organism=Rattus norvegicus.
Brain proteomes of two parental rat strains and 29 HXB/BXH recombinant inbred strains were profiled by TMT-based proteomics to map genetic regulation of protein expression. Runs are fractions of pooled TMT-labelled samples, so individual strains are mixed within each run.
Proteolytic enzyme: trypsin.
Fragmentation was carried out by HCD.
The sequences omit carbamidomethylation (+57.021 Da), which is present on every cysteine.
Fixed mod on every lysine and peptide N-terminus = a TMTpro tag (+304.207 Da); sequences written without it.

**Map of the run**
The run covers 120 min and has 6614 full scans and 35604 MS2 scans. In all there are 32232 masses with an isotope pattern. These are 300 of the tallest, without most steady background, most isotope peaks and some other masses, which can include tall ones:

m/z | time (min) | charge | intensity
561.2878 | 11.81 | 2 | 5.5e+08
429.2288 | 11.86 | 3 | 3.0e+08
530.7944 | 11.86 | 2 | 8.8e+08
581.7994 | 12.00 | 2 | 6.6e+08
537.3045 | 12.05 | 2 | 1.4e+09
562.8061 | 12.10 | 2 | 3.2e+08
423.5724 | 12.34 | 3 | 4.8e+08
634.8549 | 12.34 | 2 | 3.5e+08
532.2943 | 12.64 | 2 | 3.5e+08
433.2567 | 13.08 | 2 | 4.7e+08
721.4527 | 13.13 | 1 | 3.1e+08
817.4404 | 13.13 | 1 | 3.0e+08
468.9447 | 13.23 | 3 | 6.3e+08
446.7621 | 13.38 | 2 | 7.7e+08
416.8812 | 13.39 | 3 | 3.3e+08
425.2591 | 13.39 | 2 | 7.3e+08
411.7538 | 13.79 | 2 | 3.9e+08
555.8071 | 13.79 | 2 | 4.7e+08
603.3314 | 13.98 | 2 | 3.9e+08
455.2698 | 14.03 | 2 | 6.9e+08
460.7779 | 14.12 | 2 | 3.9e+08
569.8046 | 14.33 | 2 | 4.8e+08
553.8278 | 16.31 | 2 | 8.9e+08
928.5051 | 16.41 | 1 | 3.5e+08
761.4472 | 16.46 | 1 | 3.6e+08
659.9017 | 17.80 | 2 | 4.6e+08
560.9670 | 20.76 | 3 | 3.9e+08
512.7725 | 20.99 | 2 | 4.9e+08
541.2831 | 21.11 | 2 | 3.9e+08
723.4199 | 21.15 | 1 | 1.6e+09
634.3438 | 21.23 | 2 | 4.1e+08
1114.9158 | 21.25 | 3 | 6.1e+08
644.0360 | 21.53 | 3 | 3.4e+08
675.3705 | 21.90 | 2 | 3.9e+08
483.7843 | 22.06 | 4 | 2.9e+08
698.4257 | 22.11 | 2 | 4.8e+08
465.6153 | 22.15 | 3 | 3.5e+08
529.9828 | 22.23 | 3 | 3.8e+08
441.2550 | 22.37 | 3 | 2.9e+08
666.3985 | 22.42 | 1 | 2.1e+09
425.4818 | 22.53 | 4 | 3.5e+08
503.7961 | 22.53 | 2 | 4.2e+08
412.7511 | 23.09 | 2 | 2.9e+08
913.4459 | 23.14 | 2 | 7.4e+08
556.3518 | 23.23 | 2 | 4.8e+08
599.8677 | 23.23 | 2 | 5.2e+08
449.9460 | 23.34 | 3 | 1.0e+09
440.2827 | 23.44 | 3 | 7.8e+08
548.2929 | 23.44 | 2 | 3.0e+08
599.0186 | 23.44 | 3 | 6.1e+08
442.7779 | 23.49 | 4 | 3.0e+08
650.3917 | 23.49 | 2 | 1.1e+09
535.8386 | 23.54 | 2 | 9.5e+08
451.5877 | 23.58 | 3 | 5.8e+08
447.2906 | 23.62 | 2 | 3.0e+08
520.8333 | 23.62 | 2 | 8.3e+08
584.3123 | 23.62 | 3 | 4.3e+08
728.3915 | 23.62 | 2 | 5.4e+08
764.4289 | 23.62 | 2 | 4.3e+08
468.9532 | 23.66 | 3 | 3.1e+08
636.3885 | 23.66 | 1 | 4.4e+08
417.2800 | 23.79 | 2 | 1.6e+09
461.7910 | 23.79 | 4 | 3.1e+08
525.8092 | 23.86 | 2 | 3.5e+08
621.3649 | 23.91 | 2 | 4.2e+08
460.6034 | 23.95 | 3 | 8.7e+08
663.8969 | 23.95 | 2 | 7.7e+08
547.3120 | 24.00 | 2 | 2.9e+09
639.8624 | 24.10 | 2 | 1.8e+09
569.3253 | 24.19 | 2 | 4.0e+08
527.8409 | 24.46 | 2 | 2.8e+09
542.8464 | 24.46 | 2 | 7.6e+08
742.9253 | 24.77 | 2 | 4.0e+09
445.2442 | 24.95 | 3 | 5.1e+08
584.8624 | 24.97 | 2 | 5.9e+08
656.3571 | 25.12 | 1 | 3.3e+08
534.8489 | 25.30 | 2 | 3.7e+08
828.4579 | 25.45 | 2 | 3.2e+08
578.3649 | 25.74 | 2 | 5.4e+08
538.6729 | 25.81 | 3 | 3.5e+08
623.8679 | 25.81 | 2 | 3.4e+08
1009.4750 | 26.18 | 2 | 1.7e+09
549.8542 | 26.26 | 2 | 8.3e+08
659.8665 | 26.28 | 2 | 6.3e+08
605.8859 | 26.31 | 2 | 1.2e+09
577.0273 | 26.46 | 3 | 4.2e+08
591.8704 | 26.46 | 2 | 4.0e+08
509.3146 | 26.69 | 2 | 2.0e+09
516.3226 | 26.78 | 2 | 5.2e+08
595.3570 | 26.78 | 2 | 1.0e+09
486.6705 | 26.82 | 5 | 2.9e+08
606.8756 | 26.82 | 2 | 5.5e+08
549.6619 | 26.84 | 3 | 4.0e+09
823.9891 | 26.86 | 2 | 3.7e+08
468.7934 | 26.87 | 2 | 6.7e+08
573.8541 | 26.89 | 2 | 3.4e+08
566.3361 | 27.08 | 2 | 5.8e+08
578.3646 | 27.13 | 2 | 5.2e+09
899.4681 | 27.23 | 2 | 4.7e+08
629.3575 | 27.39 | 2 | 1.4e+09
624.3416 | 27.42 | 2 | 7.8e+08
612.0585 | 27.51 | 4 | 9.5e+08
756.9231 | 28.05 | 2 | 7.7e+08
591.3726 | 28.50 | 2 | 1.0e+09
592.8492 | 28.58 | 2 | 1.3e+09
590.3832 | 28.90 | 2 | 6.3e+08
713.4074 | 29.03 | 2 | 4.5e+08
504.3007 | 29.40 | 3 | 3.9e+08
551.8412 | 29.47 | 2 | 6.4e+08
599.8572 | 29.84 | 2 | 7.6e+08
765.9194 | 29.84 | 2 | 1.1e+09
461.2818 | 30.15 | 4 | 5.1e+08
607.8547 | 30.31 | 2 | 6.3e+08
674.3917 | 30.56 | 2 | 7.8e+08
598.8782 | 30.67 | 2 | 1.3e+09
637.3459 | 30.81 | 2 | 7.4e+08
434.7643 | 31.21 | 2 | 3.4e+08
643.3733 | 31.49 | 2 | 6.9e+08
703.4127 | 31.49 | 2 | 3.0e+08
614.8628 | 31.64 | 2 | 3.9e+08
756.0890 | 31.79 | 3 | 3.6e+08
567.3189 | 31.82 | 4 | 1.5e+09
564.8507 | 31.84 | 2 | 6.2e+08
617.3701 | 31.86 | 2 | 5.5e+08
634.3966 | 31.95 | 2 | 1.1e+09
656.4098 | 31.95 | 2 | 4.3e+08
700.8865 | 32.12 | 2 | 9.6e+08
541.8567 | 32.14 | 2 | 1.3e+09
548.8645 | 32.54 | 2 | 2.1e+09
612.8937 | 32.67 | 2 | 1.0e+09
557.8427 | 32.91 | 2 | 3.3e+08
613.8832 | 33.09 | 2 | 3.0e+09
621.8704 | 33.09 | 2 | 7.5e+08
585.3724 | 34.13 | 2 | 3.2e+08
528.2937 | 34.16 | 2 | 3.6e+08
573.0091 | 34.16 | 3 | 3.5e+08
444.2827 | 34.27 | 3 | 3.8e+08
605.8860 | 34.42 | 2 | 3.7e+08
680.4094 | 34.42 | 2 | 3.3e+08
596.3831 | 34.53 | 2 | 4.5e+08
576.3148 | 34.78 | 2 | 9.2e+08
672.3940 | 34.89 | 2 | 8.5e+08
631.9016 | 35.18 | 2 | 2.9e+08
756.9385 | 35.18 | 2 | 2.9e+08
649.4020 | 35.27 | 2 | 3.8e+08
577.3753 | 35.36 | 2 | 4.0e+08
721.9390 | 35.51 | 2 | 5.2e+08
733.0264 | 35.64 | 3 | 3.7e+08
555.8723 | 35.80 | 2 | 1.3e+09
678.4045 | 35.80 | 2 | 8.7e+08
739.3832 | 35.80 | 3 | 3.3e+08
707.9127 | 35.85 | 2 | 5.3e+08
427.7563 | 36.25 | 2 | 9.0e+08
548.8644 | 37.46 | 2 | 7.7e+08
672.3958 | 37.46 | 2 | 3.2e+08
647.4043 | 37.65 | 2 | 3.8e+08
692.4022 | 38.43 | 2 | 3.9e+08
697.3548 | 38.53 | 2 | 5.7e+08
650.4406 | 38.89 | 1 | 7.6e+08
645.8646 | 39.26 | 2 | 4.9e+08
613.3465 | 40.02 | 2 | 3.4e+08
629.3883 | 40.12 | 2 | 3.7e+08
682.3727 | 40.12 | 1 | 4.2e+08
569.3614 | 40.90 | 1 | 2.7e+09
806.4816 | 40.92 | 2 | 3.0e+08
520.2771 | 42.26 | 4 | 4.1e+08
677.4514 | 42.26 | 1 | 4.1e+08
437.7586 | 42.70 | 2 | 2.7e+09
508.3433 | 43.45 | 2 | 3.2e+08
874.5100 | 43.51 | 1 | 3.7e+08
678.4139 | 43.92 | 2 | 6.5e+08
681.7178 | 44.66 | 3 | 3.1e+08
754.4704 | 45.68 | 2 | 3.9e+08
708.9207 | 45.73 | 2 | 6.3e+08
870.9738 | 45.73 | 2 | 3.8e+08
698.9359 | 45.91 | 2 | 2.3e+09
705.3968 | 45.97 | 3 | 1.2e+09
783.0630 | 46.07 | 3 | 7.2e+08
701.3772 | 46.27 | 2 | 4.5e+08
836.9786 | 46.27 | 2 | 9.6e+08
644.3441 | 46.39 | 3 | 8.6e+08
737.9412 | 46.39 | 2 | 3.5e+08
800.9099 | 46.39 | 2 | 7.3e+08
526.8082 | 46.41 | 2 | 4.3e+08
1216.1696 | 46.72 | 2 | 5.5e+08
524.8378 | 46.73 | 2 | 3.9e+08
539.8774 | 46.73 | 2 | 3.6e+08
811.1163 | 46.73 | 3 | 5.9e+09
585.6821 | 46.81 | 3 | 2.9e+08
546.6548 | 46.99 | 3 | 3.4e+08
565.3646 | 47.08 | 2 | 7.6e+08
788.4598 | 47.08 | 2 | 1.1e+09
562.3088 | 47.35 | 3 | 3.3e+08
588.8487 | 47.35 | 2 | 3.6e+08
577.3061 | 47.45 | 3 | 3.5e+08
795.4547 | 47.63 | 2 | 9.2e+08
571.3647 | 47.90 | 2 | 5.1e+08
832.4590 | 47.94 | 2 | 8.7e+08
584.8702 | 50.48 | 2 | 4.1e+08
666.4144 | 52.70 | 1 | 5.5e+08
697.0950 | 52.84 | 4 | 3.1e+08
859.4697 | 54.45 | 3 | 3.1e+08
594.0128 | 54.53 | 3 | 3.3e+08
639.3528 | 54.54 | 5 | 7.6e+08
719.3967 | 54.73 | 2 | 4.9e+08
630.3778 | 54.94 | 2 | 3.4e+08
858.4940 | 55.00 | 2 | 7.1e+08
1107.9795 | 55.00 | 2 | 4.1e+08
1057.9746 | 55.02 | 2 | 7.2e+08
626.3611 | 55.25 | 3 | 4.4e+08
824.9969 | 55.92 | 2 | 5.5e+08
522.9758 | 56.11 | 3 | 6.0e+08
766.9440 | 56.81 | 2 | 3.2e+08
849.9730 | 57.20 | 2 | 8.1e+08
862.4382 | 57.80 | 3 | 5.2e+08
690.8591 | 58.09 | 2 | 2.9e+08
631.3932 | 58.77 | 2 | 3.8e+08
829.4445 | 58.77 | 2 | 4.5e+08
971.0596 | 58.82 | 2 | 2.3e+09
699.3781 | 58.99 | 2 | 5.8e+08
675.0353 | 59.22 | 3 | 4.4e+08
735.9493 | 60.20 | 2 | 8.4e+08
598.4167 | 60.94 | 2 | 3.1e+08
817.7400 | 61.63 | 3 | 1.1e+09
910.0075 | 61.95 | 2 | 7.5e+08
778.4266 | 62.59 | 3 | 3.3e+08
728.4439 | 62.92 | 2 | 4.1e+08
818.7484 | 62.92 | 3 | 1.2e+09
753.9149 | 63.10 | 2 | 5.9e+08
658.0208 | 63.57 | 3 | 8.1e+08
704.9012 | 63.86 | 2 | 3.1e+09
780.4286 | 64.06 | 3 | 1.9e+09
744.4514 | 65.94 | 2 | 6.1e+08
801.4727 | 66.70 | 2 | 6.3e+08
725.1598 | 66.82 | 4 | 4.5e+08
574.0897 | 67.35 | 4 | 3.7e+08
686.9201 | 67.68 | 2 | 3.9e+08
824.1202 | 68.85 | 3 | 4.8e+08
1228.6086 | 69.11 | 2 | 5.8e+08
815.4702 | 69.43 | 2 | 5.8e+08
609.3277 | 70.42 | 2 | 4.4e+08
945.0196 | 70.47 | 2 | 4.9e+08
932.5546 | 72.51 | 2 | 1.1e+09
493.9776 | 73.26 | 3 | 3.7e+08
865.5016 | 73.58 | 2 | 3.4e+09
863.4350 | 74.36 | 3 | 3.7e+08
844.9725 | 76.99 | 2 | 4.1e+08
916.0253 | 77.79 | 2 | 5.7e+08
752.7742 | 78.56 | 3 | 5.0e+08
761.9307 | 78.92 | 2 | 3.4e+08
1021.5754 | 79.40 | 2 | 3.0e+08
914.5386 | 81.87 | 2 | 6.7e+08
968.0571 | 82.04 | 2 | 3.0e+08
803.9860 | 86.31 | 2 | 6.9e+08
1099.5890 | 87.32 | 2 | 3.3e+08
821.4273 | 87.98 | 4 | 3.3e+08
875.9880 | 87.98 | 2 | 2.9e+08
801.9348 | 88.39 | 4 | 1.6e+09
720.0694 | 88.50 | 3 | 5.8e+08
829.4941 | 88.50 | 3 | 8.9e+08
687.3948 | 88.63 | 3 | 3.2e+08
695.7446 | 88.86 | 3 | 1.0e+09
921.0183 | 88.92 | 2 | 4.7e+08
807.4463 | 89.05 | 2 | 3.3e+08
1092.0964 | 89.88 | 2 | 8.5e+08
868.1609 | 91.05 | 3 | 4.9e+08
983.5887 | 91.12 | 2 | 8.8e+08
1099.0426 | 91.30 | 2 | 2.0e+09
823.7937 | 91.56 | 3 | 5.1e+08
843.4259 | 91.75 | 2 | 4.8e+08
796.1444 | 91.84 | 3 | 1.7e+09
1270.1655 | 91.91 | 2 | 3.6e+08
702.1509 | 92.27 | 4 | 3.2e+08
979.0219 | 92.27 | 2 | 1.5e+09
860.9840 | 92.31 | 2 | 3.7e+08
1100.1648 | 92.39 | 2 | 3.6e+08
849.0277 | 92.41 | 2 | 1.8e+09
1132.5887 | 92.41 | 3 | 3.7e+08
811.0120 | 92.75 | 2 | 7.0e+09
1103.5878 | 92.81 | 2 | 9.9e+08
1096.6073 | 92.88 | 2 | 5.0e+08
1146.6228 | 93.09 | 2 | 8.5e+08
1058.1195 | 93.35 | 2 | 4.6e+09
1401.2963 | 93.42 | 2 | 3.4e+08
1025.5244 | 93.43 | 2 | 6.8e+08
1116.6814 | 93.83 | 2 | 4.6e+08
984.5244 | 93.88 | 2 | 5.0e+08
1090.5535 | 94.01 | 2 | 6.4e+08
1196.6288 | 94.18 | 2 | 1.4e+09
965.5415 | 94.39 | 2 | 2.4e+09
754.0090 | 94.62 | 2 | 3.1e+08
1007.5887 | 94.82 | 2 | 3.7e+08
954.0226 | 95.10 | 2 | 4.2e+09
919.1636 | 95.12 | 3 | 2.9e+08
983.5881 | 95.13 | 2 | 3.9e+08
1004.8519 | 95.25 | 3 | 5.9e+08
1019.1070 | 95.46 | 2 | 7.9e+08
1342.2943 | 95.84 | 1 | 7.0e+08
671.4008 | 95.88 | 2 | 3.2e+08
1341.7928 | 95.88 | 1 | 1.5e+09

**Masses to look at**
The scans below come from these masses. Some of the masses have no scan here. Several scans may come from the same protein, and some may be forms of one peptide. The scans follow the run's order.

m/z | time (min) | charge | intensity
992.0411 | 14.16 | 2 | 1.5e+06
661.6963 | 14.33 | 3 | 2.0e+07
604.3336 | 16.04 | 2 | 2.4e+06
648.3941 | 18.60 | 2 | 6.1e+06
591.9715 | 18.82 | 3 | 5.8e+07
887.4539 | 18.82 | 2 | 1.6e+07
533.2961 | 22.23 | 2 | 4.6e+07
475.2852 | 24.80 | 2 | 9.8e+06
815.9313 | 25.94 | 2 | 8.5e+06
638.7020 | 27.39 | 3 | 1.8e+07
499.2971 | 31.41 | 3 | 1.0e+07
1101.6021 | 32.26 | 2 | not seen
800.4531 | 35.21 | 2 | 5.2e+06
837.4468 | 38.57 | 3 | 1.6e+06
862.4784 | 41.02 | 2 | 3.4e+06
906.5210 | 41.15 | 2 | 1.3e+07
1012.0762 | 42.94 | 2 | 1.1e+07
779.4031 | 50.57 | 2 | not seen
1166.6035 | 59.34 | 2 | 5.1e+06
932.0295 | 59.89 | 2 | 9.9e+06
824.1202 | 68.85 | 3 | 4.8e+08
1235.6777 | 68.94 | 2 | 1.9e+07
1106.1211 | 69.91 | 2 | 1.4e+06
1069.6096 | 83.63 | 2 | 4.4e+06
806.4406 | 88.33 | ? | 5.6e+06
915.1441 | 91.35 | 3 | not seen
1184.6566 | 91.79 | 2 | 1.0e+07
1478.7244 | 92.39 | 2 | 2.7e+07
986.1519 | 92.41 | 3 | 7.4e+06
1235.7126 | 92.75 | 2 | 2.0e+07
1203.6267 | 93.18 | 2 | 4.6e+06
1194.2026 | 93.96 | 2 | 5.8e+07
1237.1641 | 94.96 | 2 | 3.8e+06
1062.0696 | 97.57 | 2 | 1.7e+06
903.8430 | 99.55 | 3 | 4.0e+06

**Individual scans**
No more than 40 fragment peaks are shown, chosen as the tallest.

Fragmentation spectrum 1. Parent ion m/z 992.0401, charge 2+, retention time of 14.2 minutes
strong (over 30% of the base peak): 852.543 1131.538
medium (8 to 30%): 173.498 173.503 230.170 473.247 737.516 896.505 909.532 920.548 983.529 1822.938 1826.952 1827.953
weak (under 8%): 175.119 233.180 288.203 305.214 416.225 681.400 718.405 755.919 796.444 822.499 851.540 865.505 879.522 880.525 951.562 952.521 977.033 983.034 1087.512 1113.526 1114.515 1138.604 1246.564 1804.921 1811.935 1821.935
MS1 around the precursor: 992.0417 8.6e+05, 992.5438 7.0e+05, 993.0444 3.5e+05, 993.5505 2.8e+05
Identified fragments: 175.119 (y(1)), 416.225 (y(4)), 473.247 (y(5)), 1131.538 (y(12)), 1246.564 (y(13)), 737.516 (b(1)), 852.543 (b(2)), 755.919 (b(9)²⁺), 1113.526 (y(12)-H2O), 1114.515 (y(12)-NH3), 983.034 (precursor-H2O²⁺), 983.529 (precursor-NH3²⁺), 305.214 (intact tag)
Likeliest peptide: KDPTSANSTGPSGR (confidence 90%)

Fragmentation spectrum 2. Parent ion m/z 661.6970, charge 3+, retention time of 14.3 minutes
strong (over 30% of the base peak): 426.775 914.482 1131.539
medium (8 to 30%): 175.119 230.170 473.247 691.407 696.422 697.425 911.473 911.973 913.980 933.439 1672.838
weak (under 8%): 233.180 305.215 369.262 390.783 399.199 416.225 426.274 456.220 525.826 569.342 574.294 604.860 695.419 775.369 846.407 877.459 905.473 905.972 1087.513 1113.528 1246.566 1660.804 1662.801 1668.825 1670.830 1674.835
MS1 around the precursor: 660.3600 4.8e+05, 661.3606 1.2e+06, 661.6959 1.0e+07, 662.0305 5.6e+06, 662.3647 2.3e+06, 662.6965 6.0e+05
Same neutral mass as scan 1, in a different charge state and at about the same time. Recurring here: scan 1's y(1), y(4), y(5), y(12) and y(13).
Identified fragments: 175.119 (y(1)), 416.225 (y(4)), 473.247 (y(5)), 574.294 (y(6)), 775.369 (y(8)), 846.407 (y(9)), 933.439 (y(10)), 1131.539 (y(12)), 1246.566 (y(13)), 369.262 (b(1)²⁺), 426.775 (b(2)²⁺), 525.826 (b(4)²⁺), 569.342 (b(5)²⁺), 604.860 (b(6)²⁺), 399.199 (y(4)-NH3), 456.220 (y(5)-NH3), 1113.528 (y(12)-H2O), 305.215 (intact tag)
Likeliest peptide: KDPTSANSTGPSGR (confidence 99%)

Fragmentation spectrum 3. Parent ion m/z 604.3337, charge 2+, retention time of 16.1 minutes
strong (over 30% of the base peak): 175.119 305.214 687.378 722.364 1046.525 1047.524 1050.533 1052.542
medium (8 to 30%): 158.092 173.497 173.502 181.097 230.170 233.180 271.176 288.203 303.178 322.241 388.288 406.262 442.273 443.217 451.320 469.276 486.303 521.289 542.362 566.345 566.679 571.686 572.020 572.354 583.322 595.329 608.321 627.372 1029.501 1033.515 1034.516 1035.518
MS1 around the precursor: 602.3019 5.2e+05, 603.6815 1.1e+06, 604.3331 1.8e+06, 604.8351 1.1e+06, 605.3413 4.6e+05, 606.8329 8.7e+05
Identified fragments: 175.119 (y(1)), 288.203 (y(2)), 486.303 (y(4)), 687.378 (y(6)), 406.262 (b(1)), 521.289 (b(2)), 608.321 (b(3)), 722.364 (b(4)), 158.092 (y(1)-NH3), 271.176 (y(2)-NH3), 469.276 (y(4)-NH3), 583.322 (y(5)-NH3), 595.329 (precursor-H2O²⁺), 305.214 (intact tag)
Likeliest peptide: TDSNPTLR (confidence 99%)

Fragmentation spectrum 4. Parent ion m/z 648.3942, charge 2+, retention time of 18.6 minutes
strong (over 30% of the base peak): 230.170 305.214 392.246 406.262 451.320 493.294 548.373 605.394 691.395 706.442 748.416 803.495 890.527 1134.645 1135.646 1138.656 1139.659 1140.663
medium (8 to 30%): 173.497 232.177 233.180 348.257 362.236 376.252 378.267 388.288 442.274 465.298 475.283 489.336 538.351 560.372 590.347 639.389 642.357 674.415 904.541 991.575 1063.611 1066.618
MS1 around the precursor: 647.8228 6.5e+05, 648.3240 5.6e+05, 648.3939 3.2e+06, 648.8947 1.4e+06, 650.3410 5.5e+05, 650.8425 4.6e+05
Identified fragments: 451.320 (y(1)), 548.373 (y(2)), 605.394 (y(3)), 706.442 (y(4)), 803.495 (y(5)), 890.527 (y(6)), 406.262 (b(1)), 493.294 (b(2)), 590.347 (b(3)), 691.395 (b(4)), 748.416 (b(5)), 475.283 (b(2)-H2O), 378.267 (a(1)), 465.298 (a(2)), 639.389 (precursor-H2O²⁺), 305.214 (intact tag)
Likeliest peptide: TSPTGPK (confidence 99%)

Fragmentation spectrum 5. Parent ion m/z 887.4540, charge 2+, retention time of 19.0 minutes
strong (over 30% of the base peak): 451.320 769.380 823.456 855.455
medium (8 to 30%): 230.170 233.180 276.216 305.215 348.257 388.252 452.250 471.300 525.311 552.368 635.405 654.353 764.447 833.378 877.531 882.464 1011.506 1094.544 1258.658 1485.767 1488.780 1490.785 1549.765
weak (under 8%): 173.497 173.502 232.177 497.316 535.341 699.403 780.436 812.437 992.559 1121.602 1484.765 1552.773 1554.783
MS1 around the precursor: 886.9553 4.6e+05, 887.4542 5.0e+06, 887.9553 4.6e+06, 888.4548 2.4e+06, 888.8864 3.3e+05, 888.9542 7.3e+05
Identified fragments: 451.320 (y(1)), 552.368 (y(2)), 699.403 (y(3)), 452.250 (b(1)), 833.378 (b(4)), 535.341 (y(2)-NH3), 635.405 (y(3)-CH4SO), 764.447 (y(4)-CH4SO), 877.531 (y(5)-CH4SO), 992.559 (y(6)-CH4SO), 1121.602 (y(7)-CH4SO), 1258.658 (y(8)-CH4SO), 525.311 (b(2)-CH4SO), 654.353 (b(3)-CH4SO), 769.380 (b(4)-CH4SO), 882.464 (b(5)-CH4SO), 1011.506 (b(6)-CH4SO), 855.455 (precursor-CH4SO²⁺), 305.215 (intact tag)
Likeliest peptide: M(+15.99)HEDIEM(+15.99)TK (confidence 90%)

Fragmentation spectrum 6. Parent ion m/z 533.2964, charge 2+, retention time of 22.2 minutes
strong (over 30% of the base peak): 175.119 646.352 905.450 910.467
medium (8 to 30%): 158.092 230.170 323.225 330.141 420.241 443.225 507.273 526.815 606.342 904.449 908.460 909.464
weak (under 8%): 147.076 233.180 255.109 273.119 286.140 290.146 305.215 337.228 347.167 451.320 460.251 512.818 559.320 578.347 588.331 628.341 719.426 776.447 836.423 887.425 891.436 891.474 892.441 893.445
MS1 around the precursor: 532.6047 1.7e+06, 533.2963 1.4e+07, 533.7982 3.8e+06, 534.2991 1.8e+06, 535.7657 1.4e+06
Identified fragments: 175.119 (y(1)), 290.146 (y(2)), 347.167 (y(3)), 460.251 (y(4)), 559.320 (y(5)), 646.352 (y(6)), 420.241 (b(1)), 507.273 (b(2)), 606.342 (b(3)), 719.426 (b(4)), 776.447 (b(5)), 891.474 (b(6)), 158.092 (y(1)-NH3), 273.119 (y(2)-NH3), 330.141 (y(3)-NH3), 443.225 (y(4)-NH3), 628.341 (y(6)-H2O), 588.331 (b(3)-H2O), 578.347 (a(3)), 286.140 (internal LGD), 305.215 (intact tag)
Likeliest peptide: DSVLGDR (confidence 99%)

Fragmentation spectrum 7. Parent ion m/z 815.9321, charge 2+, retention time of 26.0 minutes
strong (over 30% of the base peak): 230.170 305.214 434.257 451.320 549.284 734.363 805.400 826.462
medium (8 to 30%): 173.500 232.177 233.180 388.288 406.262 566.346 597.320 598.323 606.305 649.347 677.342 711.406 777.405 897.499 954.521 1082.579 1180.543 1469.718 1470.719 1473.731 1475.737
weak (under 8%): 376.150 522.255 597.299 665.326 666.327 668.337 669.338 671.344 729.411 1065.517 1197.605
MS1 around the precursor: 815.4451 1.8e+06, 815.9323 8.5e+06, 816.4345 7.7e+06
Identified fragments: 451.320 (y(1)), 566.346 (y(2)), 729.411 (y(3)), 826.462 (y(4)), 897.499 (y(5)), 954.521 (y(6)), 1082.579 (y(8)), 1197.605 (y(9)), 434.257 (b(1)), 549.284 (b(2)), 606.305 (b(3)), 677.342 (b(4)), 734.363 (b(5)), 805.400 (b(6)), 1065.517 (b(8)), 1180.543 (b(9)), 406.262 (a(1)), 649.347 (a(4)), 777.405 (a(6)), 376.150 (internal PYD), 305.214 (intact tag)
Likeliest peptide: EDGAGAPYDK (confidence 99%)

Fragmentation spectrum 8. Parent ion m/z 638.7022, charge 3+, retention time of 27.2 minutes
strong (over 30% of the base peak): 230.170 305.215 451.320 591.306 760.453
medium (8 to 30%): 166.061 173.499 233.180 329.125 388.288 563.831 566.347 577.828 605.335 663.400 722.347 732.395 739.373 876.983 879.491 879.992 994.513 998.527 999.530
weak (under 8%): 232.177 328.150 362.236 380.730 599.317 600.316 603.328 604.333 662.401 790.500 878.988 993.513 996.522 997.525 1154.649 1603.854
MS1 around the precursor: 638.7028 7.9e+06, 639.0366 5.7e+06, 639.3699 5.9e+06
Identified fragments: 451.320 (y(1)), 566.347 (y(2)), 663.400 (y(3)), 760.453 (y(4)), 380.730 (y(4)²⁺), 662.401 (y(6)²⁺), 362.236 (b(1)), 591.306 (b(3)), 722.347 (b(4)), 1154.649 (b(5)), 577.828 (b(5)²⁺), 732.395 (b(8)²⁺), 305.215 (intact tag)
Likeliest peptide: GNDMKPPDK (confidence 99%)

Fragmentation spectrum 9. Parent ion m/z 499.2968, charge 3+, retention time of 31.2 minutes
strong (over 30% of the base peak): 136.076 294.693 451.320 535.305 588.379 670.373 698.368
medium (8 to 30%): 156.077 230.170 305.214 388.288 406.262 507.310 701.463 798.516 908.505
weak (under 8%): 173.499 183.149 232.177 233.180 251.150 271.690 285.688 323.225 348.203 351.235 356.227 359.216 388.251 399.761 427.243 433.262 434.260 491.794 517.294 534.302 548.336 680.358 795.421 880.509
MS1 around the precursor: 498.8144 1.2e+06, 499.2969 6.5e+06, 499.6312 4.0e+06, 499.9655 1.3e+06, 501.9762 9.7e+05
Identified fragments: 451.320 (y(1)), 588.379 (y(2)), 294.693 (y(2)²⁺), 701.463 (y(3)), 351.235 (y(3)²⁺), 798.516 (y(4)), 399.761 (y(4)²⁺), 406.262 (b(1)), 535.305 (b(2)), 698.368 (b(3)), 795.421 (b(4)), 908.505 (b(5)), 517.294 (b(2)-H2O), 680.358 (b(3)-H2O), 507.310 (a(2)), 670.373 (a(3)), 880.509 (a(5)), 251.150 (internal LH), 348.203 (internal PLH), 136.076 (imm. Y), 305.214 (intact tag)
Likeliest peptide: TEYPLHK (confidence 99%)

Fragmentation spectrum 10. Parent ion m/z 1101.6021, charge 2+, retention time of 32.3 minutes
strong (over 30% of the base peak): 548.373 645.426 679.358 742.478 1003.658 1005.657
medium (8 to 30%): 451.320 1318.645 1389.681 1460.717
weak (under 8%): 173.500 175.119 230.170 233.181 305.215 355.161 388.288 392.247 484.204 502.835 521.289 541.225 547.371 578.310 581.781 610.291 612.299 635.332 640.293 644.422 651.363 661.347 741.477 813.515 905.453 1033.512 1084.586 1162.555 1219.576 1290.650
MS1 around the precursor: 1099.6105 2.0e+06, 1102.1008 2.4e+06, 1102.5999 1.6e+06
Identified fragments: 451.320 (y(1)), 548.373 (y(2)), 645.426 (y(3)), 742.478 (y(4)), 813.515 (y(5)), 392.247 (b(1)), 521.289 (b(2)), 578.310 (b(3)), 679.358 (b(4)), 905.453 (b(6)), 1033.512 (b(7)), 1162.555 (b(8)), 1219.576 (b(9)), 1318.645 (b(10)), 1389.681 (b(11)), 1460.717 (b(12)), 661.347 (b(4)-H2O), 651.363 (a(4)), 1290.650 (a(10)), 355.161 (internal PEQ), 484.204 (internal PEQE), 541.225 (internal PEQEG), 640.293 (internal PEQEGV), 305.215 (intact tag)
Likeliest peptide: SEGTPEQEGVAAPPPK (confidence 99%)

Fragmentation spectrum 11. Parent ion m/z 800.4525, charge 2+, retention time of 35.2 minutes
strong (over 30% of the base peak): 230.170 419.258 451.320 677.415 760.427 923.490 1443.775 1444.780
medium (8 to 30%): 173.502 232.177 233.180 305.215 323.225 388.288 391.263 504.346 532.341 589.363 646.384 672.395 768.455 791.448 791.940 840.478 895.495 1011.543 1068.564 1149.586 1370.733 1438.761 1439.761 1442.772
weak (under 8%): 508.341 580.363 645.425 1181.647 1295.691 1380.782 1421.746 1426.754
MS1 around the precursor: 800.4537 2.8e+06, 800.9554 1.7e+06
Identified fragments: 451.320 (y(1)), 580.363 (y(2)), 677.415 (y(3)), 840.478 (y(4)), 1011.543 (y(6)), 1068.564 (y(7)), 1181.647 (y(8)), 419.258 (b(1)), 532.341 (b(2)), 589.363 (b(3)), 646.384 (b(4)), 760.427 (b(5)), 923.490 (b(6)), 1149.586 (b(8)), 391.263 (a(1)), 504.346 (a(2)), 895.495 (a(6)), 791.448 (precursor-H2O²⁺), 791.940 (precursor-NH3²⁺), 305.215 (intact tag)
Likeliest peptide: NLGGNYPEK (confidence 99%)

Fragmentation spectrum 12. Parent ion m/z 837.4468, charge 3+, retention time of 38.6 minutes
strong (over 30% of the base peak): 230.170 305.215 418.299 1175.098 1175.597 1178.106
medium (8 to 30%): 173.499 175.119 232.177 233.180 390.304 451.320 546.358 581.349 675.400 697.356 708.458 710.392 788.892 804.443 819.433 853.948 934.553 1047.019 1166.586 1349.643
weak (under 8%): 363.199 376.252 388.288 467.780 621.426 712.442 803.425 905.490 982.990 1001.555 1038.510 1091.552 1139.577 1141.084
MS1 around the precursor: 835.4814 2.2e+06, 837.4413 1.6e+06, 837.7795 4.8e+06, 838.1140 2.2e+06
Identified fragments: 451.320 (y(1)), 621.426 (y(3)), 708.458 (y(4)), 934.553 (y(6)), 467.780 (y(6)²⁺), 581.349 (y(8)²⁺), 710.392 (y(10)²⁺), 803.425 (y(12)²⁺), 853.948 (y(13)²⁺), 982.990 (y(15)²⁺), 1047.019 (y(16)²⁺), 418.299 (b(1)), 546.358 (b(2)), 675.400 (b(3)), 804.443 (b(4)), 905.490 (b(5)), 1091.552 (b(7)), 1349.643 (b(9)), 788.892 (b(11)²⁺), 1038.510 (y(16)-NH3²⁺), 390.304 (a(1)), 305.215 (intact tag)
Likeliest peptide: LQEETGEEEARPESGLK (confidence 99%)

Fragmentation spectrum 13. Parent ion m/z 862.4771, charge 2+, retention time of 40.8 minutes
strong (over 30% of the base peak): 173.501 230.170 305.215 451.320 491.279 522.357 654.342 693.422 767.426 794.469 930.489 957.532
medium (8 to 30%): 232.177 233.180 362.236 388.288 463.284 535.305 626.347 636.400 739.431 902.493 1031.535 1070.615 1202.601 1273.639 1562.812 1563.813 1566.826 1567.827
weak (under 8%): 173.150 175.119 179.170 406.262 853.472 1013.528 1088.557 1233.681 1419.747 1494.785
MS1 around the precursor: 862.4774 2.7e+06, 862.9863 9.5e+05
Identified fragments: 451.320 (y(1)), 522.357 (y(2)), 636.400 (y(3)), 693.422 (y(4)), 794.469 (y(5)), 957.532 (y(6)), 1070.615 (y(7)), 1233.681 (y(8)), 362.236 (b(1)), 491.279 (b(2)), 654.342 (b(3)), 767.426 (b(4)), 930.489 (b(5)), 1031.535 (b(6)), 1088.557 (b(7)), 1202.601 (b(8)), 1273.639 (b(9)), 1013.528 (b(6)-H2O), 463.284 (a(2)), 626.347 (a(3)), 739.431 (a(4)), 902.493 (a(5)), 853.472 (precursor-H2O²⁺), 305.215 (intact tag)
Likeliest peptide: GEYIYTGNAK (confidence 99%)

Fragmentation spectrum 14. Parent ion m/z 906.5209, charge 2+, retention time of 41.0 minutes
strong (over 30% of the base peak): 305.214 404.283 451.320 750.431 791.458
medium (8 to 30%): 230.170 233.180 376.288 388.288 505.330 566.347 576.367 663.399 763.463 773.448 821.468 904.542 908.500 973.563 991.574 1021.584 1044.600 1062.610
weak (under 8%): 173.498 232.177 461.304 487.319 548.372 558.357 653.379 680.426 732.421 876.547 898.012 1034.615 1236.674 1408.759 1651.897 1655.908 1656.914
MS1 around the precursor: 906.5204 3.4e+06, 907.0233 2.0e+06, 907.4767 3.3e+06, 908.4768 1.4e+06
Identified fragments: 451.320 (y(1)), 566.347 (y(2)), 653.379 (y(3)), 750.431 (y(4)), 821.468 (y(5)), 908.500 (y(6)), 1021.584 (y(7)), 1236.674 (y(9)), 1408.759 (y(11)), 404.283 (b(1)), 505.330 (b(2)), 576.367 (b(3)), 663.399 (b(4)), 791.458 (b(5)), 904.542 (b(6)), 991.574 (b(7)), 1062.610 (b(8)), 732.421 (y(4)-H2O), 487.319 (b(2)-H2O), 558.357 (b(3)-H2O), 773.448 (b(5)-H2O), 973.563 (b(7)-H2O), 1044.600 (b(8)-H2O), 376.288 (a(1)), 548.372 (a(3)), 763.463 (a(5)), 876.547 (a(6)), 1034.615 (a(8)), 898.012 (precursor-NH3²⁺), 305.214 (intact tag)
Likeliest peptide: VTASQLSAPSDK (confidence 99%)

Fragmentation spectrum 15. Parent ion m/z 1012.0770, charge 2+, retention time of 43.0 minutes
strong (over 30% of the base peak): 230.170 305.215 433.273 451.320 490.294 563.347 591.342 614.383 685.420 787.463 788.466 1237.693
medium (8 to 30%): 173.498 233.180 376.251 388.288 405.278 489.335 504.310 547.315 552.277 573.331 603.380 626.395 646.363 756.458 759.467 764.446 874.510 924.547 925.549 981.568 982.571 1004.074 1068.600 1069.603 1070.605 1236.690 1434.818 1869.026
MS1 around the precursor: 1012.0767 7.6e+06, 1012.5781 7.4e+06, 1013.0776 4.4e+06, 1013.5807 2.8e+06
Identified fragments: 451.320 (y(1)), 614.383 (y(2)), 685.420 (y(3)), 756.458 (y(4)), 924.547 (y(6)), 981.568 (y(7)), 1068.600 (y(8)), 1236.690 (y(10)), 433.273 (b(1)), 490.294 (b(2)), 591.342 (b(3)), 787.463 (b(5)), 573.331 (b(3)-H2O), 405.278 (a(1)), 563.347 (a(3)), 759.467 (a(5)), 305.215 (intact tag), 1069.603 (y(8) M+1), 1070.605 (y(8) M+2)
Likeliest peptide: QGTPVPASGPAAAYK (confidence 99%)

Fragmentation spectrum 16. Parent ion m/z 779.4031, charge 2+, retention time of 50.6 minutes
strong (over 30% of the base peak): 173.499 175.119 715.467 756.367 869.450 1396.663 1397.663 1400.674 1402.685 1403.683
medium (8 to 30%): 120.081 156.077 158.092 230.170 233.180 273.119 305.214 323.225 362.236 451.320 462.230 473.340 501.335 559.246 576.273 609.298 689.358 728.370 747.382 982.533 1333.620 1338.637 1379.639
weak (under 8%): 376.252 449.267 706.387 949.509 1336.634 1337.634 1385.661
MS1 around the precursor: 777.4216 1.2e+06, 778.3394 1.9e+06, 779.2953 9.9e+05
Identified fragments: 175.119 (y(1)), 462.230 (y(4)), 576.273 (y(5)), 689.358 (y(6)), 949.509 (y(8)), 362.236 (b(1)), 449.267 (b(2)), 609.298 (b(3)), 756.367 (b(4)), 869.450 (b(5)), 982.533 (b(6)), 158.092 (y(1)-NH3), 273.119 (y(2)-NH3), 559.246 (y(5)-NH3), 728.370 (a(4)), 120.081 (imm. F), 305.214 (intact tag)
Likeliest peptide: GSCFLINTADR (confidence 99%)

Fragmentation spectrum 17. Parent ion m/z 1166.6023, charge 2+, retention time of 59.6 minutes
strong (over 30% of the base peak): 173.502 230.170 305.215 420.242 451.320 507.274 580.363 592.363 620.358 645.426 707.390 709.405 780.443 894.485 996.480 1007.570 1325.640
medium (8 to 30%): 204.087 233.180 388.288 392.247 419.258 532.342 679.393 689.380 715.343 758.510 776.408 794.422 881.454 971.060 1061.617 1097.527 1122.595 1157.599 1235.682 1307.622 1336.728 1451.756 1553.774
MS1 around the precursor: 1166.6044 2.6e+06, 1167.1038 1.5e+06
Identified fragments: 451.320 (y(1)), 580.363 (y(2)), 709.405 (y(3)), 780.443 (y(4)), 894.485 (y(5)), 1007.570 (y(6)), 1122.595 (y(7)), 1235.682 (y(8)), 1336.728 (y(9)), 1451.756 (y(10)), 420.242 (b(1)), 507.274 (b(2)), 620.358 (b(3)), 707.390 (b(4)), 794.422 (b(5)), 881.454 (b(6)), 996.480 (b(7)), 1097.527 (b(8)), 1325.640 (b(10)), 689.380 (b(4)-H2O), 776.408 (b(5)-H2O), 1307.622 (b(10)-H2O), 392.247 (a(1)), 592.363 (a(3)), 679.393 (a(4)), 1157.599 (precursor-H2O²⁺), 305.215 (intact tag)
Likeliest peptide: DSLSSSDTLDLNAEEK (confidence 99%)

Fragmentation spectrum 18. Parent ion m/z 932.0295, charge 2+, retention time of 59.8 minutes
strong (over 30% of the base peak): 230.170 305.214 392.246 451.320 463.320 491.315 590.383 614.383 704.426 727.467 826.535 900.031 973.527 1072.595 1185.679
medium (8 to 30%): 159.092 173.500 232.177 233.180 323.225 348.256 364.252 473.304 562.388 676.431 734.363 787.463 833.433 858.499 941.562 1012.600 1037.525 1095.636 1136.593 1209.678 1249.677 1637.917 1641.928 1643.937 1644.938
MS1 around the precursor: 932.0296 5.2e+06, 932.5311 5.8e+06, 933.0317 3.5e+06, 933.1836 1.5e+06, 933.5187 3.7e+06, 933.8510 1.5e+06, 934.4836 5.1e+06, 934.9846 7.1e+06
Identified fragments: 451.320 (y(1)), 614.383 (y(2)), 727.467 (y(3)), 826.535 (y(4)), 941.562 (y(5)), 1012.600 (y(6)), 392.246 (b(1)), 491.315 (b(2)), 590.383 (b(3)), 704.426 (b(4)), 1037.525 (b(7)), 1136.593 (b(8)), 1249.677 (b(9)), 1095.636 (y(7)-CH4SO), 1209.678 (y(8)-CH4SO), 473.304 (b(2)-H2O), 787.463 (b(5)-CH4SO), 858.499 (b(6)-CH4SO), 973.527 (b(7)-CH4SO), 1072.595 (b(8)-CH4SO), 1185.679 (b(9)-CH4SO), 364.252 (a(1)), 463.320 (a(2)), 562.388 (a(3)), 676.431 (a(4)), 900.031 (precursor-CH4SO²⁺), 305.214 (intact tag)
Likeliest peptide: SVVNM(+15.99)ADVIYK (confidence 99%)

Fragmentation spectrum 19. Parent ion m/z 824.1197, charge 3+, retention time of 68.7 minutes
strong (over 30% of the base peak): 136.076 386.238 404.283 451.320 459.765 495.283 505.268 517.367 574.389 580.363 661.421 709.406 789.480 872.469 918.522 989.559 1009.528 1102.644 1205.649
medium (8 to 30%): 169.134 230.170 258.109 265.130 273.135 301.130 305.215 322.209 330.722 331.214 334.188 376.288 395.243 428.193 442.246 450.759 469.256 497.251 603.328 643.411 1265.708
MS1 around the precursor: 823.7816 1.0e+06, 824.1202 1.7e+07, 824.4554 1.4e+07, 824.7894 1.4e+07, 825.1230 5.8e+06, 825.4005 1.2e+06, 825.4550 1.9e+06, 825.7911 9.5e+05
Identified fragments: 451.320 (y(1)), 580.363 (y(2)), 709.406 (y(3)), 872.469 (y(4)), 1009.528 (y(5)), 505.268 (y(5)²⁺), 1205.649 (y(7)), 603.328 (y(7)²⁺), 404.283 (b(1)), 517.367 (b(2)), 574.389 (b(3)), 661.421 (b(4)), 789.480 (b(5)), 918.522 (b(6)), 989.559 (b(7)), 1102.644 (b(8)), 1265.708 (b(9)), 643.411 (b(4)-H2O), 376.288 (a(1)), 258.109 (internal QE), 273.135 (internal HY-CO), 301.130 (internal HY), 334.188 (internal PVH), 497.251 (internal YPVH), 136.076 (imm. Y), 305.215 (intact tag)
Likeliest peptide: VLGSQEALYPVHYEEK (confidence 99%)

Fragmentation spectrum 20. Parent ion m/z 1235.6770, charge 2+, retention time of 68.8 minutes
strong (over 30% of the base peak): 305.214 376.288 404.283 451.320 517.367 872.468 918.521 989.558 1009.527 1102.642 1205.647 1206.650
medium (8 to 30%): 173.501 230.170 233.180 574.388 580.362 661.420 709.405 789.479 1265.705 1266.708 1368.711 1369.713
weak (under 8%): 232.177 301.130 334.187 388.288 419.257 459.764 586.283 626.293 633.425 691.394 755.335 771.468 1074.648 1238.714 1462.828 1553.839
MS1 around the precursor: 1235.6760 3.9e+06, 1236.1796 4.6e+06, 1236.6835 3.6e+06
The same neutral mass as scan 19, at another charge and at about the same time. Shared peaks include that scan's b(8), b(9), y(1), y(2), y(3), y(4), y(5) and y(7).
Identified fragments: 451.320 (y(1)), 580.362 (y(2)), 709.405 (y(3)), 872.468 (y(4)), 1009.527 (y(5)), 1205.647 (y(7)), 1368.711 (y(8)), 404.283 (b(1)), 517.367 (b(2)), 574.388 (b(3)), 661.420 (b(4)), 789.479 (b(5)), 918.521 (b(6)), 989.558 (b(7)), 1102.642 (b(8)), 1265.705 (b(9)), 691.394 (y(3)-H2O), 771.468 (b(5)-H2O), 376.288 (a(1)), 633.425 (a(4)), 1074.648 (a(8)), 301.130 (internal HY), 334.187 (internal PVH), 626.293 (internal PVHYE), 755.335 (internal PVHYEE), 305.214 (intact tag), 1206.650 (y(7) M+1), 1266.708 (b(9) M+1), 1369.713 (y(8) M+1)
Likeliest peptide: VLGSQEALYPVHYEEK (confidence 99%)

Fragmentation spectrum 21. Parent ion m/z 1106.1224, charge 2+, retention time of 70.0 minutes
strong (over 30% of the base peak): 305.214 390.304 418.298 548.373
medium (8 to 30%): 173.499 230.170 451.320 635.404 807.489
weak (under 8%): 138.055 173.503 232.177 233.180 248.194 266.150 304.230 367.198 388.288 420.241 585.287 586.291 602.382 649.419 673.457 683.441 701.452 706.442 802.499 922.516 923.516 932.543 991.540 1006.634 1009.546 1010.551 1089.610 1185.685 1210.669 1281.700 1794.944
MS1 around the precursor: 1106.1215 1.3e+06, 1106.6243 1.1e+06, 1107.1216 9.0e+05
Identified fragments: 451.320 (y(1)), 548.373 (y(2)), 635.404 (y(3)), 706.442 (y(4)), 807.489 (y(5)), 922.516 (y(6)), 1009.546 (y(7)), 418.298 (b(1)), 602.382 (b(3)), 701.452 (b(4)), 802.499 (b(5)), 1089.610 (b(8)), 991.540 (y(7)-H2O), 683.441 (b(4)-H2O), 390.304 (a(1)), 673.457 (a(4)), 585.287 (internal PSVTEA), 305.214 (intact tag), 923.516 (y(6) M+1), 1010.551 (y(7) M+1)
Likeliest peptide: IPSVTEASLSDTASPK (confidence 99%)

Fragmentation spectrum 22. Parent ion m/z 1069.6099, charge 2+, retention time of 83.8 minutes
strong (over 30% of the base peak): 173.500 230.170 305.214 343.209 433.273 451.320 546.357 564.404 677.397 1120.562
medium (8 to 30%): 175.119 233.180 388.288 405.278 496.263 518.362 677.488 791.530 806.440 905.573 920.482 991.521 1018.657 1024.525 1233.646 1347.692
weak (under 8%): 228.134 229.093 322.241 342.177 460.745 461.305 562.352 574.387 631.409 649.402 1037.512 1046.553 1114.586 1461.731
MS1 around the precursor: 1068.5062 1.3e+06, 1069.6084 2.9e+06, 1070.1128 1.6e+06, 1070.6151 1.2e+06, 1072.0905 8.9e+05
Identified fragments: 451.320 (y(1)), 564.404 (y(2)), 677.488 (y(3)), 791.530 (y(4)), 905.573 (y(5)), 1018.657 (y(6)), 433.273 (b(1)), 546.357 (b(2)), 677.397 (b(3)), 806.440 (b(4)), 920.482 (b(5)), 991.521 (b(6)), 1120.562 (b(7)), 1233.646 (b(8)), 1347.692 (b(9)), 1461.731 (b(10)), 405.278 (a(1)), 518.362 (a(2)), 649.402 (a(3)), 228.134 (internal IN), 229.093 (internal NN), 342.177 (internal INN), 305.214 (intact tag)
Likeliest peptide: QIMENAEINNIIK (confidence 99%)

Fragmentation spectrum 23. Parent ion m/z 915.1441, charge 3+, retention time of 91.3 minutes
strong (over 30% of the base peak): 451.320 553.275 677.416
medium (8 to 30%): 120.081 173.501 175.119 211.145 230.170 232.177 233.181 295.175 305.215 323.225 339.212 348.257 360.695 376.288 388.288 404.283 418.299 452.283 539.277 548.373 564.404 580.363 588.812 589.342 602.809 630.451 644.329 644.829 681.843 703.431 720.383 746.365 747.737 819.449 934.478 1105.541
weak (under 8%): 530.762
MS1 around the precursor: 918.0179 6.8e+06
Identified fragments: 451.320 (y(1)), 580.363 (y(2)), 677.416 (y(3)), 339.212 (y(3)²⁺), 452.283 (b(1)), 589.342 (b(2)), 295.175 (b(2)²⁺), 720.383 (b(3)), 360.695 (b(3)²⁺), 819.449 (b(4)), 934.478 (b(5)), 1105.541 (b(7)), 553.275 (b(7)²⁺), 602.809 (b(8)²⁺), 681.843 (b(10)²⁺), 746.365 (b(11)²⁺), 644.329 (b(9)-H2O²⁺), 120.081 (imm. F), 305.215 (intact tag), 644.829 (b(9)-H2O²⁺ M+1)
Likeliest peptide: FHMVDGNVTGEFTDLVPEK (confidence 99%)

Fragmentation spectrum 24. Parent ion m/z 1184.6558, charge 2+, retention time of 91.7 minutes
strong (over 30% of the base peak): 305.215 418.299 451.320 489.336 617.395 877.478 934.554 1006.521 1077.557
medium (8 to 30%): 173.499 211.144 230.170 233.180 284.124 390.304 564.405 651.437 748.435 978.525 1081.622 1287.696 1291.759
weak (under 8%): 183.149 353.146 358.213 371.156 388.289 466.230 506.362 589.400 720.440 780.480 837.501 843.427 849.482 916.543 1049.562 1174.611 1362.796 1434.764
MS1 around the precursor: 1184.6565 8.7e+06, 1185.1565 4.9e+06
Identified fragments: 451.320 (y(1)), 564.405 (y(2)), 651.437 (y(3)), 780.480 (y(4)), 837.501 (y(5)), 934.554 (y(6)), 1081.622 (y(7)), 1291.759 (y(9)), 1362.796 (y(10)), 418.299 (b(1)), 489.336 (b(2)), 617.395 (b(3)), 748.435 (b(4)), 877.478 (b(5)), 1006.521 (b(6)), 1077.557 (b(7)), 1174.611 (b(8)), 1287.696 (b(9)), 1434.764 (b(10)), 916.543 (y(6)-H2O), 390.304 (a(1)), 589.400 (a(3)), 720.440 (a(4)), 849.482 (a(5)), 978.525 (a(6)), 1049.562 (a(7)), 183.149 (internal PL-CO), 211.144 (internal PL), 284.124 (internal PGE), 358.213 (internal PLF), 371.156 (internal PGES), 305.215 (intact tag)
Likeliest peptide: LAQMEEAPLFPGESIK (confidence 99%)

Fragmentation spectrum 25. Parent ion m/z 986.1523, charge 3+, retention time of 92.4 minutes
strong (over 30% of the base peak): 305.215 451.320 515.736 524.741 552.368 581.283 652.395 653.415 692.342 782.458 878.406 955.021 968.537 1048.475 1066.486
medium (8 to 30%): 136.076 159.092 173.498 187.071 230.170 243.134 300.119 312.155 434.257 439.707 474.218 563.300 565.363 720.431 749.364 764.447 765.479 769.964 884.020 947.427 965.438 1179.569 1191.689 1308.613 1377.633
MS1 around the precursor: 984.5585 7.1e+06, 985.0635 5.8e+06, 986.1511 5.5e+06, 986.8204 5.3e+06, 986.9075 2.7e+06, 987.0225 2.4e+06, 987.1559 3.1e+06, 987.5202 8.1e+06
Identified fragments: 451.320 (y(1)), 552.368 (y(2)), 653.415 (y(3)), 782.458 (y(4)), 968.537 (y(5)), 434.257 (b(1)), 563.300 (b(2)), 692.342 (b(3)), 749.364 (b(4)), 878.406 (b(5)), 965.438 (b(6)), 1066.486 (b(7)), 1179.569 (b(8)), 1308.613 (b(9)), 764.447 (y(4)-H2O), 947.427 (b(6)-H2O), 1048.475 (b(7)-H2O), 1377.633 (b(10)-H2O), 187.071 (internal EG), 243.134 (internal LE), 136.076 (imm. Y), 159.092 (imm. W), 305.215 (intact tag)
Likeliest peptide: EEEGESTLESLSETYWETTK (confidence 99%)

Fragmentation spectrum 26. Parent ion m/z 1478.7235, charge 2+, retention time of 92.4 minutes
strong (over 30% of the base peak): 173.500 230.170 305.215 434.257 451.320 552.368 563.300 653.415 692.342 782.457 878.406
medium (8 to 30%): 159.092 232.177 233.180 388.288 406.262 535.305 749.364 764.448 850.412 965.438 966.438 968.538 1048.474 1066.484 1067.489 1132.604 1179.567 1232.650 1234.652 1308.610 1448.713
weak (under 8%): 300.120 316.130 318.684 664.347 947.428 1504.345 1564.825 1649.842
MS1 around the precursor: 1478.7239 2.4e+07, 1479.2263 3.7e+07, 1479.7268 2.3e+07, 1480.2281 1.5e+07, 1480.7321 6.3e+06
The same neutral mass as scan 25, in a different charge state and at about the same time. Shared peaks include scan 25's b(7), b(8), b(9), y(1), y(2), y(3), y(4) and y(5).
Identified fragments: 451.320 (y(1)), 552.368 (y(2)), 653.415 (y(3)), 782.457 (y(4)), 968.538 (y(5)), 1232.650 (y(7)), 1448.713 (y(9)), 434.257 (b(1)), 563.300 (b(2)), 692.342 (b(3)), 749.364 (b(4)), 878.406 (b(5)), 965.438 (b(6)), 1066.484 (b(7)), 1179.567 (b(8)), 1308.610 (b(9)), 764.448 (y(4)-H2O), 947.428 (b(6)-H2O), 1048.474 (b(7)-H2O), 406.262 (a(1)), 535.305 (a(2)), 664.347 (a(3)), 850.412 (a(5)), 316.130 (internal WE), 159.092 (imm. W), 305.215 (intact tag)
Likeliest peptide: EEEGESTLESLSETYWETTK (confidence 99%)

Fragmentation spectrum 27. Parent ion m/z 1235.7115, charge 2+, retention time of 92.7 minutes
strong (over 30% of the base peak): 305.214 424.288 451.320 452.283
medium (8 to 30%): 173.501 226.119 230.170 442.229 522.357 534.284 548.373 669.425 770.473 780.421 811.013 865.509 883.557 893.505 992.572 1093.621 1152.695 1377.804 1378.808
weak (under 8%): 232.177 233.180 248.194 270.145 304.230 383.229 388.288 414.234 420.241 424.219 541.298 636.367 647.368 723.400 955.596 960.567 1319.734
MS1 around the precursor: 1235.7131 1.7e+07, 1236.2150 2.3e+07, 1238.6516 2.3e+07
Identified fragments: 451.320 (y(1)), 522.357 (y(2)), 669.425 (y(3)), 770.473 (y(4)), 883.557 (y(5)), 1152.695 (y(8)), 1377.804 (y(10)), 452.283 (b(1)), 636.367 (b(3)), 723.400 (b(4)), 780.421 (b(5)), 893.505 (b(6)), 992.572 (b(7)), 1093.621 (b(8)), 865.509 (y(14)-H2O²⁺), 424.288 (a(1)), 226.119 (internal PQ), 270.145 (internal PTA), 383.229 (internal PTAL), 424.219 (internal TPQP), 442.229 (internal PSSGL), 541.298 (internal PSSGLV), 305.214 (intact tag), 1378.808 (y(10) M+1)
Likeliest peptide: FPSSGLVTPQPTALTFAK (confidence 99%)

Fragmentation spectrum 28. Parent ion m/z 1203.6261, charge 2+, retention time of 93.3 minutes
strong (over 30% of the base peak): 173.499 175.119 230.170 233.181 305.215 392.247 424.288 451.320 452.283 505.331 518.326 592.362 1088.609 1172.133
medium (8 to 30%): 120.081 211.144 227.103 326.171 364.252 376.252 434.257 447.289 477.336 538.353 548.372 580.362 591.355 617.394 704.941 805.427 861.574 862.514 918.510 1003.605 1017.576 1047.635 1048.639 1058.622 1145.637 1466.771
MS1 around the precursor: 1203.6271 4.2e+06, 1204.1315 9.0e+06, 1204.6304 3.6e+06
Identified fragments: 175.119 (y(1)), 862.514 (y(7)), 1088.609 (y(9)), 392.247 (b(1)), 505.331 (b(2)), 592.362 (b(3)), 364.252 (a(1)), 477.336 (a(2)), 326.171 (internal PEV), 120.081 (imm. F), 305.215 (intact tag)
Likeliest peptide: SISM(+15.99)TTFTEPEVLFLQSR (confidence 90%)

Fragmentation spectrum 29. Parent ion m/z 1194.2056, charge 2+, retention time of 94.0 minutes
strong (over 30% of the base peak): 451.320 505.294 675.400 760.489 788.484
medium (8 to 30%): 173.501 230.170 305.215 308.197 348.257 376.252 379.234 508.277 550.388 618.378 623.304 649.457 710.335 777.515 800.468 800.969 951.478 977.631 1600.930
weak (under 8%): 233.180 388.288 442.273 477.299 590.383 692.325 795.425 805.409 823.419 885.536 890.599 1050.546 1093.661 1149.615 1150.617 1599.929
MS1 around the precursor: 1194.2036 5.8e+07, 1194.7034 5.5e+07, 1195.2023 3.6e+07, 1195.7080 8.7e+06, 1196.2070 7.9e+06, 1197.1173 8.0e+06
Identified fragments: 451.320 (y(1)), 550.388 (y(2)), 649.457 (y(3)), 777.515 (y(4)), 890.599 (y(5)), 977.631 (y(6)), 1599.929 (y(12)), 800.468 (y(12)²⁺), 376.252 (b(1)), 505.294 (b(2)), 618.378 (b(3)), 675.400 (b(4)), 788.484 (b(5)), 885.536 (b(6)), 760.489 (y(4)-NH3), 348.257 (a(1)), 477.299 (a(2)), 590.383 (a(3)), 308.197 (internal LPP), 379.234 (internal PPLA), 508.277 (internal PPLAE), 623.304 (internal PPLAED), 305.215 (intact tag), 800.969 (y(12)²⁺ M+1)
Likeliest peptide: AELGLPPLAEDSIQVVK (confidence 99%)

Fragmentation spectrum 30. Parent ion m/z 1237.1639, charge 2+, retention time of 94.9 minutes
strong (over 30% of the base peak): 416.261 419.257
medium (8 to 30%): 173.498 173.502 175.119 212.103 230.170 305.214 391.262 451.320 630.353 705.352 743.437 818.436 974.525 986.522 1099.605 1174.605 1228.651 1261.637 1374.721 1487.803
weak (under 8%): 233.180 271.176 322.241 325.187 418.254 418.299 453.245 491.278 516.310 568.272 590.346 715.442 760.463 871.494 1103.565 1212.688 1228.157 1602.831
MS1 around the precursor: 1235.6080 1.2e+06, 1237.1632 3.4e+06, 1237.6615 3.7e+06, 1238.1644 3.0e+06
Identified fragments: 175.119 (y(1)), 416.261 (y(4)), 705.352 (y(7)), 818.436 (y(8)), 974.525 (y(10)), 1103.565 (y(11)), 1174.605 (y(12)), 1261.637 (y(13)), 1374.721 (y(14)), 1487.803 (y(15)), 1602.831 (y(16)), 419.257 (b(1)), 516.310 (b(2)), 630.353 (b(3)), 743.437 (b(4)), 871.494 (b(5)), 986.522 (b(6)), 1099.605 (b(7)), 1212.688 (b(8)), 271.176 (y(2)-NH3), 391.262 (a(1)), 715.442 (a(4)), 1228.157 (precursor-H2O²⁺), 1228.651 (precursor-NH3²⁺), 212.103 (internal PN), 325.187 (internal PNL), 453.245 (internal PNLQ), 568.272 (internal PNLQD), 305.214 (intact tag)
Likeliest peptide: NPNLQDLLSAEGVLSSDGALR (confidence 99%)

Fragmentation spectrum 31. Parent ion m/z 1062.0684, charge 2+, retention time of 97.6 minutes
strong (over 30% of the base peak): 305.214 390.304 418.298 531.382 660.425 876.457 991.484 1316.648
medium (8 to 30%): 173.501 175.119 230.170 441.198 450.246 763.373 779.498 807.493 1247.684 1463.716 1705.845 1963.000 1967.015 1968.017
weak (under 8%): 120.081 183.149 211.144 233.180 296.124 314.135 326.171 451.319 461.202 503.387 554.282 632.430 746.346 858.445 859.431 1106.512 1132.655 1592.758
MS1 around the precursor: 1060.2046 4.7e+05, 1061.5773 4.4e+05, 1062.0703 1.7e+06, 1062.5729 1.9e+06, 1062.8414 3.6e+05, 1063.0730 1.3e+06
Identified fragments: 175.119 (y(1)), 450.246 (y(3)), 763.373 (y(6)), 876.457 (y(7)), 991.484 (y(8)), 1106.512 (y(9)), 1316.648 (y(11)), 1463.716 (y(12)), 1592.758 (y(13)), 1705.845 (y(14)), 418.298 (b(1)), 531.382 (b(2)), 660.425 (b(3)), 807.493 (b(4)), 1132.655 (b(7)), 1247.684 (b(8)), 746.346 (y(6)-NH3), 858.445 (y(7)-H2O), 859.431 (y(7)-NH3), 390.304 (a(1)), 503.387 (a(2)), 632.430 (a(3)), 779.498 (a(4)), 183.149 (internal PL-CO), 211.144 (internal PL), 296.124 (internal PSE-H2O), 314.135 (internal PSE), 326.171 (internal PLD), 441.198 (internal PLDD), 461.202 (internal PSEF), 554.282 (internal PLDDL), 120.081 (imm. F), 305.214 (intact tag)
Likeliest peptide: LLEFPLDDLPSEFQR (confidence 99%)

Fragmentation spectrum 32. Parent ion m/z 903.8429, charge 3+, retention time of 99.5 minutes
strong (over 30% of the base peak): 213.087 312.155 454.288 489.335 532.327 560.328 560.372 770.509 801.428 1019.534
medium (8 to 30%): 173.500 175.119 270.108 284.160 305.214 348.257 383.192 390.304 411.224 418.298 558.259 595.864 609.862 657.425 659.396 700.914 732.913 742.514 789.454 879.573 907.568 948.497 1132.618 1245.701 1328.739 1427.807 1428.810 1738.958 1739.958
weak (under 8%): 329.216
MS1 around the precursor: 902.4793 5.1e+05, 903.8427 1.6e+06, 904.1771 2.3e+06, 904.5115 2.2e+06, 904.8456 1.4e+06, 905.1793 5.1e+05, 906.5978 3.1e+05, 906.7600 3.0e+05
Identified fragments: 175.119 (y(1)), 532.327 (y(4)), 801.428 (y(7)), 948.497 (y(8)), 1019.534 (y(9)), 1132.618 (y(10)), 1245.701 (y(11)), 418.298 (b(1)), 489.335 (b(2)), 560.372 (b(3)), 657.425 (b(4)), 770.509 (b(5)), 907.568 (b(6)), 454.288 (b(6)²⁺), 560.328 (b(8)²⁺), 609.862 (b(9)²⁺), 659.396 (b(10)²⁺), 732.913 (b(11)²⁺), 789.454 (b(12)²⁺), 1328.739 (y(12)-CH4SO), 1427.807 (y(13)-CH4SO), 1738.958 (y(16)-CH4SO), 390.304 (a(1)), 742.514 (a(5)), 879.573 (a(6)), 213.087 (internal PD), 270.108 (internal PGD), 312.155 (internal PDV), 383.192 (internal PGDI), 411.224 (internal PDVV), 558.259 (internal PDVVM(+15.99)), 305.214 (intact tag), 1428.810 (y(13)-CH4SO M+1), 1739.958 (y(16)-CH4SO M+1)
Likeliest peptide: LAAPIHPDVVM(+15.99)LIAFPGDILMR (confidence 99%)

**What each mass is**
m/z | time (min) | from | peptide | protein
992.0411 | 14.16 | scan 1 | KDPTSANSTGPSGR | Gprin1
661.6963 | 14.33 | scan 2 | KDPTSANSTGPSGR | Gprin1
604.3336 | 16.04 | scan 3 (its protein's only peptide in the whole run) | TDSNPTLR | Fbxo11 (rests on one peptide)
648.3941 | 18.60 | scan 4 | TSPTGPK | Mapre3
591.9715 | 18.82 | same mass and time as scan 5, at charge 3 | M(+15.99)HEDIEM(+15.99)TK | Slc1a2
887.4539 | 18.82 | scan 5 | M(+15.99)HEDIEM(+15.99)TK | Slc1a2
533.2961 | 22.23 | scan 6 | DSVLGDR | Plch2
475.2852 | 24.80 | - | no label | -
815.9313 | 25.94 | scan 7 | EDGAGAPYDK | a variant or close relative of Rragc
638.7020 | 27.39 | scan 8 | GNDMKPPDK | Gprin1
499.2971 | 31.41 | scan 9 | TEYPLHK | Ankfy1
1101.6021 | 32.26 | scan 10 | SEGTPEQEGVAAPPPK | Inppl1
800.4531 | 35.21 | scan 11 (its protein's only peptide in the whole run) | NLGGNYPEK | Rbbp6 (rests on one peptide)
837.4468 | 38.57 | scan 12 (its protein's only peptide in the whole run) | LQEETGEEEARPESGLK | Clic6 (rests on one peptide)
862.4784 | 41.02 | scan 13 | GEYIYTGNAK | Rbbp5
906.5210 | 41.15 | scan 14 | VTASQLSAPSDK | Cdc42bpa
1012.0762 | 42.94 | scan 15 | QGTPVPASGPAAAYK | Cacna1e
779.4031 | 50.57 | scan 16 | GSCFLINTADR | Rbbp5
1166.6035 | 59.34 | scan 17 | DSLSSSDTLDLNAEEK | Mical3
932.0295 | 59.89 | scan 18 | SVVNM(+15.99)ADVIYK | Adam22
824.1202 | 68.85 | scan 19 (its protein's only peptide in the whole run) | VLGSQEALYPVHYEEK | Maoa (rests on one peptide)
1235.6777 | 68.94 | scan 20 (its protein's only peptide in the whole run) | VLGSQEALYPVHYEEK | Maoa (rests on one peptide)
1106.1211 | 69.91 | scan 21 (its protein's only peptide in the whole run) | IPSVTEASLSDTASPK | Senp7 (rests on one peptide)
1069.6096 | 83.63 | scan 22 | QIMENAEINNIIK | Top2b
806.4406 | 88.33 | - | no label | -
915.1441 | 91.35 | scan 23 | FHMVDGNVTGEFTDLVPEK | Ahsa1
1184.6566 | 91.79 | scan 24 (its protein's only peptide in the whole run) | LAQMEEAPLFPGESIK | Mtmr1 (rests on one peptide)
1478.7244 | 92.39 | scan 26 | EEEGESTLESLSETYWETTK | Tpp2
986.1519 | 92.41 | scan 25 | EEEGESTLESLSETYWETTK | Tpp2
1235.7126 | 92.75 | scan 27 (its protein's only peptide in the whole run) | FPSSGLVTPQPTALTFAK | Aup1 (rests on one peptide)
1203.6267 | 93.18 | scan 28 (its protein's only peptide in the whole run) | SISM(+15.99)TTFTEPEVLFLQSR | Agfg2 (rests on one peptide)
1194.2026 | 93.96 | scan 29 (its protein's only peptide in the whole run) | AELGLPPLAEDSIQVVK | Strip2 (rests on one peptide)
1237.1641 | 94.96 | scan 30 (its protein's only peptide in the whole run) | NPNLQDLLSAEGVLSSDGALR | Msto1 (rests on one peptide)
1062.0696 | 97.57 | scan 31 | LLEFPLDDLPSEFQR | Adam22
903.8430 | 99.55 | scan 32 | LAAPIHPDVVM(+15.99)LIAFPGDILMR | Slc1a2

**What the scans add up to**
- Scans 1, 2 and 8: 2 peptides of G protein-regulated inducer of neurite outgrowth 1 (Gprin1, A0A8I6AJM0). These scans cover residues 224-232 and 329-342 of its 914 residues.
- Scans 5 and 32: 2 peptides of Excitatory amino acid transporter 2 (Slc1a2, P31596). These scans cover residues 66-87 and 509-517 of its 573 residues.
- Scans 13 and 16: 2 peptides of Retinoblastoma-binding protein 5 (Rbbp5, A6IC52). These scans cover residues 163-172 and 210-220 of its 538 residues.
- Scans 18 and 31: 2 peptides of ADAM metallopeptidase domain 22 (Adam22, A0A8I5Y6E8). These scans cover residues 189-203 and 265-275 of its 967 residues.